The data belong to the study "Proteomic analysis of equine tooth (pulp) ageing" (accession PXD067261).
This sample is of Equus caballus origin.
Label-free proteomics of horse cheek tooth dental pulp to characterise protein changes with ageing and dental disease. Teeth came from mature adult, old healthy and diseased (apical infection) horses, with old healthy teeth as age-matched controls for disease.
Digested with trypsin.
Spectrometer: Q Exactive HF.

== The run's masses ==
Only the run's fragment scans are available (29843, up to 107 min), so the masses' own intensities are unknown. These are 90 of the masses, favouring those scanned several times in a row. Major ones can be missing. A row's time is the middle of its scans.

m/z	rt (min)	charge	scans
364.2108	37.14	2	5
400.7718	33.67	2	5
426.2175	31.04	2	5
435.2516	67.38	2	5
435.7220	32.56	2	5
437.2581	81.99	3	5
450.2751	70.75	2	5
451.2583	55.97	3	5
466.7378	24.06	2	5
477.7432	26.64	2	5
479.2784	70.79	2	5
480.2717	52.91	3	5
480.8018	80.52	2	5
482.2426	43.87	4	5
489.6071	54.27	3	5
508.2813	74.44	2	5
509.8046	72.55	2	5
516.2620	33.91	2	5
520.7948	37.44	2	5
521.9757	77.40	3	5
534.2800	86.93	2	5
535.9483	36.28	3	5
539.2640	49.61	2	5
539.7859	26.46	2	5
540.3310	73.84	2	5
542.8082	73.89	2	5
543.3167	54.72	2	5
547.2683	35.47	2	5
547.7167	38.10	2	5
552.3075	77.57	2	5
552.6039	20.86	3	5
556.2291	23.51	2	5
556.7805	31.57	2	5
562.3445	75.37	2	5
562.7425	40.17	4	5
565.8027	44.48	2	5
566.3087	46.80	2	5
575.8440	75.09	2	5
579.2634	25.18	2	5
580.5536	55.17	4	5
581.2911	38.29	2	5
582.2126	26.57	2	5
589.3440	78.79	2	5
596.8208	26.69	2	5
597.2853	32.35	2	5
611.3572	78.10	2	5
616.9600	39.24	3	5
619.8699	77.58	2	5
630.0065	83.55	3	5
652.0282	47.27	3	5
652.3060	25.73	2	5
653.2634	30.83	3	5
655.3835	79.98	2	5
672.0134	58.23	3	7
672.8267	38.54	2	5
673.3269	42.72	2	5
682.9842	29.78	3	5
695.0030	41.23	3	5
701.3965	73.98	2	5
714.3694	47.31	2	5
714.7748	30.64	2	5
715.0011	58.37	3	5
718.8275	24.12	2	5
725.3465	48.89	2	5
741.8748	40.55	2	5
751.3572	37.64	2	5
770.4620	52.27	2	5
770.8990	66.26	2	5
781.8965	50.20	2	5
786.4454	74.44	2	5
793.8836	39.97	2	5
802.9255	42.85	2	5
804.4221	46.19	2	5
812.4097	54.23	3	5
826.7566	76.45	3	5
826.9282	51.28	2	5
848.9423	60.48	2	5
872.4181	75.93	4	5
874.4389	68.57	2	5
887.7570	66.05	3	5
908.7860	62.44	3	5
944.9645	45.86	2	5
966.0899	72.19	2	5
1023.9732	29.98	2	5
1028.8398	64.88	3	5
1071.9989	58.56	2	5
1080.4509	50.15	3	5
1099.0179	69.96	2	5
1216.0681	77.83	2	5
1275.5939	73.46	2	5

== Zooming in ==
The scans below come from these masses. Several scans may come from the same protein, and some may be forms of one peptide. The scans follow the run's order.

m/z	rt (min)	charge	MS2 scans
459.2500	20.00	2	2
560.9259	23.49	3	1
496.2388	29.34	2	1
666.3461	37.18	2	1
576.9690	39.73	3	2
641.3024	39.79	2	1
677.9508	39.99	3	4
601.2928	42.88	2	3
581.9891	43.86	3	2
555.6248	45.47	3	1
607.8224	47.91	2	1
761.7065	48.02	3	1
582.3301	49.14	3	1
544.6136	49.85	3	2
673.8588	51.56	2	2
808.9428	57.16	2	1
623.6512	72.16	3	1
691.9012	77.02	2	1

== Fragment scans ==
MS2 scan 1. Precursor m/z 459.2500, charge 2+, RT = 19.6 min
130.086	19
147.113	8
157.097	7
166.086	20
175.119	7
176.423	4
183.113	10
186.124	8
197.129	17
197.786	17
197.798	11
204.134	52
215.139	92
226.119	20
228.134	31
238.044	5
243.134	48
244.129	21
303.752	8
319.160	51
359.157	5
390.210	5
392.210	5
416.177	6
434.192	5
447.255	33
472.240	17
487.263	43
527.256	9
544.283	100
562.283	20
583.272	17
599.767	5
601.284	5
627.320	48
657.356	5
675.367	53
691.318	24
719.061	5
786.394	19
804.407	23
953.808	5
Likeliest peptide: IELDKN(deam)GK
Assignment confidence: 0.99
Other possibilities: none in contention
Source protein: Versican core protein (VCAN, A0A5F5PVK6)
Interpreted peaks:
ion	m/z
y1+	147.113
y2+	204.134
y3+	319.160
y4+	447.255
y5+	562.283
y6+	675.367
y7+	804.407
b2+	243.134
y1-NH3+	130.086
y2-H2O+	186.124
y6-H2O+	657.356
y7-H2O+	786.394
a2+	215.139
internal-DK	244.129
internal-DKN(deam)	359.157
internal-DKN(deam)G	416.177
internal-LDKN(deam)	472.240

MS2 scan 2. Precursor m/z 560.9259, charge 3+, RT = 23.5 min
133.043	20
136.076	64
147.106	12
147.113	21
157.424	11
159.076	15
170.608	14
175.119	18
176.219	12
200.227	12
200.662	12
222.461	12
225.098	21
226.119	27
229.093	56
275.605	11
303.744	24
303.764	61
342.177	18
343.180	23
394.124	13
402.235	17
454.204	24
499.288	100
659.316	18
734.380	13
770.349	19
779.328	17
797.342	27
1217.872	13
Likeliest peptide: HSQTIDDPQC(cam)PPGTK
Assignment confidence: 0.99
Other possibilities: none in contention
Source protein: Collagen type IV alpha 1 chain (COL4A1, A0A9L0SYP8)
Interpreted peaks:
ion	m/z
y1+	147.113
y4+	402.235
y5+	499.288
y6+	659.316
b2+	225.098
b4+	454.204
b7+	797.342
y7-NH3+	770.349
b7-H2O+	779.328
imm C(cam)	133.043

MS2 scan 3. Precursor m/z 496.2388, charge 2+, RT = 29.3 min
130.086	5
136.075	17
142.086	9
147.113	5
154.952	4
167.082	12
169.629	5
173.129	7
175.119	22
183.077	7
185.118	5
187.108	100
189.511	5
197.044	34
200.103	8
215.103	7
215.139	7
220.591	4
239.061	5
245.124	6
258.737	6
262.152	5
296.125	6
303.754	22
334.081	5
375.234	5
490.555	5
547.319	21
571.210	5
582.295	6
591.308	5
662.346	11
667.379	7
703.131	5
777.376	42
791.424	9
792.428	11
Likeliest peptide: DVDDATLSR
Assignment confidence: 0.99
Other possibilities: none in contention
Source protein: Peripherin (PRPH, F7DQ79)
Interpreted peaks:
ion	m/z
y1+	175.119
y2+	262.152
y3+	375.234
y5+	547.319
y6+	662.346
y7+	777.376
b2+	215.103
y2-NH3+	245.124
a2+	187.108
internal-TL	215.139

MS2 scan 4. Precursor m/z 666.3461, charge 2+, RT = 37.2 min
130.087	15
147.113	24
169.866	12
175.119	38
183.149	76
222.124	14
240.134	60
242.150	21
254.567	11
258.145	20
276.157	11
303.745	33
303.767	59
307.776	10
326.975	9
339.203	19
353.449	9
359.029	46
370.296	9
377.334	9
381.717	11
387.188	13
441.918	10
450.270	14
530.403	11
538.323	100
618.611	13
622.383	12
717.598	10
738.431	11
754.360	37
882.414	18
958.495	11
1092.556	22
Likeliest peptide: (pyro)-QKPIQTFTEEK
Assignment confidence: 0.99
Other possibilities: none in contention
Source protein: Tropomodulin 3 (TMOD3, F6PZY1)
Interpreted peaks:
ion	m/z
y1+	147.113
y2+	276.157
y6+	754.360
y7+	882.414
y9+	1092.556
b2+	240.134
b4+	450.270
y1-NH3+	130.087
y2-H2O+	258.145
y3-H2O+	387.188
b2-H2O+	222.124
internal-PIQ	339.203

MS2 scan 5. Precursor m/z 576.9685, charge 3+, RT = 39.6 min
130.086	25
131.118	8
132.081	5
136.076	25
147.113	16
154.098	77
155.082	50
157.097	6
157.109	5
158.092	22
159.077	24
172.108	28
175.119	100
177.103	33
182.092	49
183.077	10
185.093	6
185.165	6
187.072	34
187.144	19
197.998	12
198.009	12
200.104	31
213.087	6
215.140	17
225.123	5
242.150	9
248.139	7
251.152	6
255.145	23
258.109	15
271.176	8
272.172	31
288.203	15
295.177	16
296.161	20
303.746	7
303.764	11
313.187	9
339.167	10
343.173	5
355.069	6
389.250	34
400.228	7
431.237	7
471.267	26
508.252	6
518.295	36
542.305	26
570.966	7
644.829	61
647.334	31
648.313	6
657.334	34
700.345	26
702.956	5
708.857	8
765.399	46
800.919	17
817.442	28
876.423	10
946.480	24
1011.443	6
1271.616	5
Likeliest peptide: QALQGEREGLEETLR
Assignment confidence: 0.99
Other possibilities: none in contention
Source protein: Neurofilament light polypeptide (NEFL, F6W6H2)
Interpreted peaks:
ion	m/z
y1+	175.119
y2+	288.203
y3+	389.250
y4+	518.295
y5+	647.334
y7+	817.442
y8+	946.480
y11++	644.829
y12++	708.857
y13++	765.399
y14++	800.919
b2+	200.104
b3+	313.187
y1-H2O+	157.109
y1-NH3+	158.092
y2-NH3+	271.176
y11-NH3+	1271.616
y12-NH3++	700.345
b2-H2O+	182.092
b2-NH3+	183.077
b3-H2O+	295.177
b3-NH3+	296.161
a2+	172.108
precursor-H2O+++	570.966
internal-GE-CO	159.077
internal-GE	187.072
internal-TL-CO	187.144
internal-TL	215.140
internal-LQ	242.150
internal-GER	343.173

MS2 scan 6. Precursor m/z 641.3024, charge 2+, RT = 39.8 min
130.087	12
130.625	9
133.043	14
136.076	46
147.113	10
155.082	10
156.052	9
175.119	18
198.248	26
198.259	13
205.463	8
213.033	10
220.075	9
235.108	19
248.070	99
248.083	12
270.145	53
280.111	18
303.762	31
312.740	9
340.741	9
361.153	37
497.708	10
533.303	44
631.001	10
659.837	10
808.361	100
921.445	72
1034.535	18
Likeliest peptide: SC(cam)LIC(cam)DSTGLR
Assignment confidence: 0.99
Other possibilities: none in contention
Source protein: Collagen type IV alpha 1 chain (COL4A1, A0A9L0SYP8)
Interpreted peaks:
ion	m/z
y1+	175.119
y5+	533.303
y7+	808.361
y8+	921.445
y9+	1034.535
b2+	248.070
b3+	361.153
a2+	220.075
imm C(cam)	133.043

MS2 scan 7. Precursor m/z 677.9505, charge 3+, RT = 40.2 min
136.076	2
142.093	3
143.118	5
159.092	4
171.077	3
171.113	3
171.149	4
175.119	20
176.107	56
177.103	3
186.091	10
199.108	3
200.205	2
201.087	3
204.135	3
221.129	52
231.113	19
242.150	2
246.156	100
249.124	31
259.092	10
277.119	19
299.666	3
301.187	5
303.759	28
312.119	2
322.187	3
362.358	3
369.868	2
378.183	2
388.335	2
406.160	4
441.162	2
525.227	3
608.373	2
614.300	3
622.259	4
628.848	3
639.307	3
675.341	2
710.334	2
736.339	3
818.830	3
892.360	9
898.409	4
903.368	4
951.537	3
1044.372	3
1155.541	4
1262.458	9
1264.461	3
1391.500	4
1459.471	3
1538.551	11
Likeliest peptide: FTFEEAEEEC(cam)ENRDAR
Assignment confidence: 0.90
Other possibilities: none in contention
Source protein: Versican core protein (VCAN, A0A5F5PVK6)
Interpreted peaks:
ion	m/z
y1+	175.119
y2+	246.156
y13++	818.830
y14++	892.360
b2+	249.124
y5-NH3+	614.300
y7-NH3+	903.368
b2-H2O+	231.113
b3-H2O+	378.183
a2+	221.129
internal-EA	201.087
internal-EE	259.092
internal-FE	277.119
internal-FEE	406.160

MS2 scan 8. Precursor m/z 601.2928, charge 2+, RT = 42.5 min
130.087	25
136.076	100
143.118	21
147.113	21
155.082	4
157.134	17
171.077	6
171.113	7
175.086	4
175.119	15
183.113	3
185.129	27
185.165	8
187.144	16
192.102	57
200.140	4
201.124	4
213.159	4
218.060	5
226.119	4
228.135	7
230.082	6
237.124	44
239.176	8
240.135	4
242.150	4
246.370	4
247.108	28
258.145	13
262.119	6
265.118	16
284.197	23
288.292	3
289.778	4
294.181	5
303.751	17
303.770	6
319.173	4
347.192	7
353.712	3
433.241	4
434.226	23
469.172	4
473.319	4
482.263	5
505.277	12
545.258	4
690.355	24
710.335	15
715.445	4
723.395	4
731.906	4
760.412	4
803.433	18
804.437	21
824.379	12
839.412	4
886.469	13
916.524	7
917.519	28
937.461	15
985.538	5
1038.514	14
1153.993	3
Likeliest peptide: YTLNFESAQ(deam)K
Assignment confidence: 0.98
Other possibilities: none in contention
Source protein: Versican core protein (VCAN, A0A5F5PVK6)
Interpreted peaks:
ion	m/z
y1+	147.113
y3+	347.192
y4+	434.226
y6+	710.335
y7+	824.379
y8+	937.461
y9+	1038.514
b2+	265.118
y1-NH3+	130.087
y2-H2O+	258.145
y5-H2O+	545.258
b2-H2O+	247.108
a2+	237.124
imm Y	136.076

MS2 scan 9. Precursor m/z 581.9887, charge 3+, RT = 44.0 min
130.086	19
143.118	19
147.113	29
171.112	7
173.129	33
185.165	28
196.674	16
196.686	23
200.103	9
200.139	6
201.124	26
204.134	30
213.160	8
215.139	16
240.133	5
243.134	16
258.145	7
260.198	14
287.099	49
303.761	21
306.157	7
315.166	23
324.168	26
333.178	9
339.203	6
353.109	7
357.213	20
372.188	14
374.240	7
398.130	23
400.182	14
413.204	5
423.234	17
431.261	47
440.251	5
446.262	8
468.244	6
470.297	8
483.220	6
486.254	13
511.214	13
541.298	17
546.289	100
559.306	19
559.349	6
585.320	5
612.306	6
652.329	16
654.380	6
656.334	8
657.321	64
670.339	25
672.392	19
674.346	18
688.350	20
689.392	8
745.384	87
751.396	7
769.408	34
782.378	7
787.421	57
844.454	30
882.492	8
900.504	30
Likeliest peptide: DLKETTVLVAQN(deam)GNIK
Assignment confidence: 0.99
Other possibilities: none in contention
Source protein: Versican core protein (VCAN, A0A5F5PVK6)
Interpreted peaks:
ion	m/z
y1+	147.113
y2+	260.198
y3+	374.240
y4+	431.261
y5+	546.289
y6+	674.346
y7+	745.384
y8+	844.454
b3+	357.213
b4+	486.254
b6+	688.350
b7+	787.421
b8+	900.504
y1-NH3+	130.086
y6-NH3+	657.321
b3-H2O+	339.203
b4-H2O+	468.244
b6-H2O+	670.339
b7-H2O+	769.408
b8-H2O+	882.492
a2+	201.124
internal-VA-CO	143.118
internal-VA	171.112
internal-VL-CO	185.165
internal-AQ	200.103
internal-VL	213.160
internal-KE-H2O	240.133
internal-KE	258.145
internal-N(deam)GN	287.099
internal-N(deam)GNI	400.182

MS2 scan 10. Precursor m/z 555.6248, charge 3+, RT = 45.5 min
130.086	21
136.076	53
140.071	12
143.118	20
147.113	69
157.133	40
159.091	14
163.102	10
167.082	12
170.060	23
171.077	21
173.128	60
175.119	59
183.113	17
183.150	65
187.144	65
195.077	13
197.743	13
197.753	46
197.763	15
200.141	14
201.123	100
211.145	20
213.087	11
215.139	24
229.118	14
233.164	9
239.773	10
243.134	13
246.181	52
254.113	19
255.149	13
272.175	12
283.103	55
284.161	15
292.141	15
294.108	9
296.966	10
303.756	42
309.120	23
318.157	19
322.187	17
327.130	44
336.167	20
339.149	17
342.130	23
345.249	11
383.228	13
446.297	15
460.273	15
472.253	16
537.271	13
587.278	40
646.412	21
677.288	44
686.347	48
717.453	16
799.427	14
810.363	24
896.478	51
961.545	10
Likeliest peptide: PTHPEDVGDASLTVVK
Assignment confidence: 0.99
Other possibilities: none in contention
Source protein: Versican core protein (VCAN, A0A5F5PVK6)
Interpreted peaks:
ion	m/z
y1+	147.113
y2+	246.181
y3+	345.249
y3++	173.128
y4+	446.297
y6+	646.412
y7+	717.453
b3+	336.167
b6+	677.288
b6++	339.149
y1-NH3+	130.086
y4-NH3++	215.139
b3-H2O+	318.157
internal-PED	342.130

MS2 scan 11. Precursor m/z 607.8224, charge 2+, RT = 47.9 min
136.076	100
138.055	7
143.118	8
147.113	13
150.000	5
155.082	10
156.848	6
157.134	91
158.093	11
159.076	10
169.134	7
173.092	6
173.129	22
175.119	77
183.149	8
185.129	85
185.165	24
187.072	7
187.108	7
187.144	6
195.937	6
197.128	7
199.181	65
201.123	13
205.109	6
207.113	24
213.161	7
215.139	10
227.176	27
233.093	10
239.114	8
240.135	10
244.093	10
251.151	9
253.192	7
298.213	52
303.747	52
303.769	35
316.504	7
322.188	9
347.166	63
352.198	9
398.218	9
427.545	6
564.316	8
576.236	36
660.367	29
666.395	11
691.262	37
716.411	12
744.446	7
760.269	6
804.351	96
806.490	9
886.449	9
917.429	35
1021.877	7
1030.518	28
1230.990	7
Likeliest peptide: AILILDNDGDR
Assignment confidence: 0.99
Other possibilities: none in contention
Source protein: Coatomer subunit zeta (COPZ1, A0A5F5PKG9)
Interpreted peaks:
ion	m/z
y1+	175.119
y3+	347.166
y5+	576.236
y6+	691.262
y7+	804.351
y8+	917.429
y9+	1030.518
b2+	185.129
b3+	298.213
y1-NH3+	158.093
a2+	157.134
internal-IL-CO	199.181
internal-IL	227.176

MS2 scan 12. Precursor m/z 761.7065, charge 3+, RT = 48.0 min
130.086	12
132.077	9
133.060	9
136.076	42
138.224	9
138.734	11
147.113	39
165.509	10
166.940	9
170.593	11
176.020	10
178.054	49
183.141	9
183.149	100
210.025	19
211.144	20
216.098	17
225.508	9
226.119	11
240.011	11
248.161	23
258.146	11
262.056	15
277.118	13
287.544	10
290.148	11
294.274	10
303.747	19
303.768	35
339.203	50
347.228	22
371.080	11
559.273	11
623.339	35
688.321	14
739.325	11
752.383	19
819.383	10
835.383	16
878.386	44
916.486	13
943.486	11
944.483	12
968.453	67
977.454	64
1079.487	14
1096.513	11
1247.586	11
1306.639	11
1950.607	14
Likeliest peptide: AAFEKESDVPLQSEEFEVTK
Assignment confidence: 0.99
Other possibilities: none in contention
Source protein: Myeloid derived growth factor (DPP9, A0A5F5Q248)
Interpreted peaks:
ion	m/z
y1+	147.113
y2+	248.161
y3+	347.228
y5+	623.339
y6+	752.383
y8+	968.453
y9+	1096.513
y11+	1306.639
b3+	290.148
b8+	878.386
b9+	977.454
y1-NH3+	130.086
y9-NH3+	1079.487
internal-PLQ	339.203

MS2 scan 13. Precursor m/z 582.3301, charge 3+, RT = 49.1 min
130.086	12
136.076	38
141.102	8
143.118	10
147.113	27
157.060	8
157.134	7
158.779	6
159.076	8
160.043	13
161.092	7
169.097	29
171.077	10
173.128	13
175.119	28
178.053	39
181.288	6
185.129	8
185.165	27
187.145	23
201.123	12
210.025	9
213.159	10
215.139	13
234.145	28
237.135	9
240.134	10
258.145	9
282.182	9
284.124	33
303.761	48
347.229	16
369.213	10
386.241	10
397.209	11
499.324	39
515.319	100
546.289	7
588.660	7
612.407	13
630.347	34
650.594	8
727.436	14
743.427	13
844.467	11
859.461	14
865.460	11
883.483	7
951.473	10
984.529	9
Likeliest peptide: KGSLLIDSSTIDPAISK
Assignment confidence: 0.99
Other possibilities: none in contention
Source protein: 3-hydroxyisobutyrate dehydrogenase (HIBADH, F6XXT9)
Interpreted peaks:
ion	m/z
y1+	147.113
y2+	234.145
y3+	347.229
y5+	515.319
y6+	630.347
y7+	743.427
b4+	386.241
b5+	499.324
b6+	612.407
b7+	727.436
y1-NH3+	130.086
y4-NH3++	201.123
b2-NH3+	169.097
b4-NH3+	369.213
b9-H2O+	883.483
b10-H2O+	984.529
internal-AI-CO	157.134
internal-AI	185.129
internal-TI-CO	187.145
internal-TI	215.139
internal-GSL-H2O	240.134
internal-GSL	258.145
internal-PAI	282.182
internal-DPA	284.124
internal-IDPA	397.209

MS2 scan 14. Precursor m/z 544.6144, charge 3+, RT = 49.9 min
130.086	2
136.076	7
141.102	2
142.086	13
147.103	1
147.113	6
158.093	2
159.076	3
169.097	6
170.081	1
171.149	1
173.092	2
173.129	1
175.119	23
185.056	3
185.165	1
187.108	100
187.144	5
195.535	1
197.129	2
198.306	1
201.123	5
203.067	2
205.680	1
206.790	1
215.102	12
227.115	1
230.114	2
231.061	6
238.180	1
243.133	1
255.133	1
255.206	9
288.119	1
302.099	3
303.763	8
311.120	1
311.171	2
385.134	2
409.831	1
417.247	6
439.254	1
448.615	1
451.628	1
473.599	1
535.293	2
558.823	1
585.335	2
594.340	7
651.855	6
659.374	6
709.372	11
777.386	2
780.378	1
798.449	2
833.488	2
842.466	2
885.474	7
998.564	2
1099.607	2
Likeliest peptide: DVDDATLSRLELER
Assignment confidence: 0.99
Other possibilities: none in contention
Source protein: Peripherin (PRPH, F7DQ79)
Interpreted peaks:
ion	m/z
y1+	175.119
y3+	417.247
y5+	659.374
y9++	558.823
y10++	594.340
y11++	651.855
y12++	709.372
b2+	215.102
y1-NH3+	158.093
y6-NH3+	798.449
y7-NH3+	885.474
y8-NH3+	998.564
y9-NH3+	1099.607
y10-H2O++	585.335
a2+	187.108
internal-AT	173.092
internal-LS-CO	173.129
internal-LS	201.123
internal-DD-CO	203.067
internal-DD	231.061
internal-LE	243.133
internal-DAT	288.119
internal-DDA	302.099

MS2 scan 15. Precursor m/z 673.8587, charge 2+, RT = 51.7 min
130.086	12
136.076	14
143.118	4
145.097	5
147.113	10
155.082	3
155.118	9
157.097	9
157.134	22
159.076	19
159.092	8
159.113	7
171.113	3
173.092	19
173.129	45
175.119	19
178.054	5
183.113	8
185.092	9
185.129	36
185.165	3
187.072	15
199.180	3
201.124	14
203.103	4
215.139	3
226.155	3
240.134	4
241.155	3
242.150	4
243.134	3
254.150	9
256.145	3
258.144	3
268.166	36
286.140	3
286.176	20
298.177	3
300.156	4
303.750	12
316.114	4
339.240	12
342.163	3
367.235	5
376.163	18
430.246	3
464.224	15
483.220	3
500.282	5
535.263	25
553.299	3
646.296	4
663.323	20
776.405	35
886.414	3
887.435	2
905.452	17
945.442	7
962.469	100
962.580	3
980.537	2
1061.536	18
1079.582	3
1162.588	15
Likeliest peptide: ERREIQAWMK
Assignment confidence: 0.90
Other possibilities: none in contention
Source protein: Ciliosis and planar polarity effector complex subunit 1 (CPLANE1, A0A3Q2H5X6)
Interpreted peaks:
ion	m/z
y1+	147.113
y3+	464.224
y4+	535.263
y5+	663.323
y6+	776.405
y7+	905.452
y8+	1061.536
y1-NH3+	130.086
y5-NH3+	646.296
y7-H2O+	887.435
imm W	159.092

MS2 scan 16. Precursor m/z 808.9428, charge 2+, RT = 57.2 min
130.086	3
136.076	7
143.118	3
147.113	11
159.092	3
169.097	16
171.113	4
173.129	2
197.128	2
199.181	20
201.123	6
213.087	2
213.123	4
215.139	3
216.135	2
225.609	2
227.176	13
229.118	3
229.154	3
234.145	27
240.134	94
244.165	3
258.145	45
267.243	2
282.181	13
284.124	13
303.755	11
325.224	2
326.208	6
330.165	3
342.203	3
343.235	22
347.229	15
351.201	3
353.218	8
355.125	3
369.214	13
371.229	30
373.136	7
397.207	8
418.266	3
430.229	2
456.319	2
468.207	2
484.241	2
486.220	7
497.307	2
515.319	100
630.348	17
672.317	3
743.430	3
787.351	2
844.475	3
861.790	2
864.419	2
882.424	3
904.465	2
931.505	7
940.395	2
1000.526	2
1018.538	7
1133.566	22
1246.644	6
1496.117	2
Compared with scan 13, this peptide measures about 128.10 Da lighter. Shared peaks include that scan's y1+, y2+, y3+, y5+, y6+ and y7+. Moved by the same mass: scan 13's b4+ to 258.145 (b3+ here), b5+ to 371.229 (b4+ here).
Likeliest peptide: GSLLIDSSTIDPAISK
Assignment confidence: 0.99
Other possibilities: none in contention
Source protein: 3-hydroxyisobutyrate dehydrogenase (HIBADH, F6XXT9)
Interpreted peaks:
ion	m/z
y1+	147.113
y2+	234.145
y3+	347.229
y4+	418.266
y5+	515.319
y6+	630.348
y7+	743.430
y8+	844.475
y9+	931.505
y10+	1018.538
y11+	1133.566
y12+	1246.644
b3+	258.145
b4+	371.229
y1-NH3+	130.086
y2-H2O+	216.135
y5-H2O+	497.307
y10-H2O+	1000.526
b3-H2O+	240.134
b4-H2O+	353.218
a4+	343.235
internal-PA	169.097
internal-SL-CO	173.129
internal-TI-H2O	197.128
internal-LL-CO	199.181
internal-SL	201.123
internal-DP	213.087
internal-TI	215.139
internal-LL	227.176
internal-ID	229.118
internal-PAI	282.181
internal-DPA	284.124
internal-TID	330.165
internal-LID	342.203
internal-PAIS	369.214
internal-IDPA	397.207

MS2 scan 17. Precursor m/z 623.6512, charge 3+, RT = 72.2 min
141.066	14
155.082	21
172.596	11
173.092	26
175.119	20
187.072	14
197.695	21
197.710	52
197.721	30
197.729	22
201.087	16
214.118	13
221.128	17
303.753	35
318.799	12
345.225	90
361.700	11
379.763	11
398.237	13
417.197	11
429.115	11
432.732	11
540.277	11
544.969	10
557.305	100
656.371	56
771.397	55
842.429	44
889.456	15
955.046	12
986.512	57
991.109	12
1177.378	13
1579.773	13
Likeliest peptide: ADGSDAALAAALADVPDLGR
Assignment confidence: 0.90
Other possibilities: none in contention
Source protein: 1,4-alpha-glucan-branching enzyme (GBE1, Q6EAS5)
Interpreted peaks:
ion	m/z
y1+	175.119
y3+	345.225
y5+	557.305
y6+	656.371
y7+	771.397
y8+	842.429
b2+	187.072
y5-NH3+	540.277
internal-AAA	214.118

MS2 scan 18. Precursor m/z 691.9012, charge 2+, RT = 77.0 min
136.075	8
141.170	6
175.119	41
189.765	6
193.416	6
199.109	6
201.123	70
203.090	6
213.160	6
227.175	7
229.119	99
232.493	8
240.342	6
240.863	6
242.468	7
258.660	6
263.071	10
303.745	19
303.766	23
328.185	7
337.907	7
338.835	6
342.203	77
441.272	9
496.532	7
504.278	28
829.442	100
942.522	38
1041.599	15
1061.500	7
Likeliest peptide: DILVLPLDLTDR
Assignment confidence: 0.99
Other possibilities: none in contention
Source protein: Dehydrogenase/reductase 7 (DHRS7, F6ZYE1)
Interpreted peaks:
ion	m/z
y1+	175.119
y4+	504.278
y7+	829.442
y8+	942.522
y9+	1041.599
b2+	229.119
b3+	342.203
b4+	441.272
a2+	201.123
internal-LV	213.160
internal-IL	227.175

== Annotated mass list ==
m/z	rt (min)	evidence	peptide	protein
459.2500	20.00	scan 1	IELDKN(deam)GK	VCAN
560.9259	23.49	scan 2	HSQTIDDPQC(cam)PPGTK	COL4A1
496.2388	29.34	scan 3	DVDDATLSR	PRPH
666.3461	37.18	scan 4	(pyro)-QKPIQTFTEEK	TMOD3
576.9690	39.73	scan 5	QALQGEREGLEETLR	NEFL
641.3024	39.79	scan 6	SC(cam)LIC(cam)DSTGLR	COL4A1
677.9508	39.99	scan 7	FTFEEAEEEC(cam)ENRDAR	VCAN
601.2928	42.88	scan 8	YTLNFESAQ(deam)K	VCAN
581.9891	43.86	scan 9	DLKETTVLVAQN(deam)GNIK	VCAN
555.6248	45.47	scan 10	PTHPEDVGDASLTVVK	VCAN
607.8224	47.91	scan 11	AILILDNDGDR	COPZ1
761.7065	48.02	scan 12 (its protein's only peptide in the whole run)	AAFEKESDVPLQSEEFEVTK	DPP9 (rests on one peptide)
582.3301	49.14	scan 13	KGSLLIDSSTIDPAISK	HIBADH
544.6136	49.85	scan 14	DVDDATLSRLELER	PRPH
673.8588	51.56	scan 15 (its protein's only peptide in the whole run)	ERREIQAWMK	CPLANE1 (rests on one peptide)
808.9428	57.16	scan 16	GSLLIDSSTIDPAISK	HIBADH
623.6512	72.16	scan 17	ADGSDAALAAALADVPDLGR	GBE1
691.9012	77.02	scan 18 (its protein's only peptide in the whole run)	DILVLPLDLTDR	DHRS7 (rests on one peptide)

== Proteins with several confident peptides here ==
- Scans 1, 7, 8, 9 and 10: 5 peptides of Versican core protein (VCAN, A0A5F5PVK6). These scans cover residues 70-93, 105-120, 162-171 and 262-277 of its 3400 residues.
- Scans 2 and 6: 2 peptides of Collagen type IV alpha 1 chain (COL4A1, A0A9L0SYP8). These scans cover residues 466-476 and 1451-1465 of its 1669 residues.
- Scans 3 and 14: 2 peptides of Peripherin (PRPH, F7DQ79). These scans cover residues 202-215 of its 467 residues.
- Scans 13 and 16: 2 peptides of 3-hydroxyisobutyrate dehydrogenase (HIBADH, F6XXT9). These scans cover residues 207-223 of its 418 residues.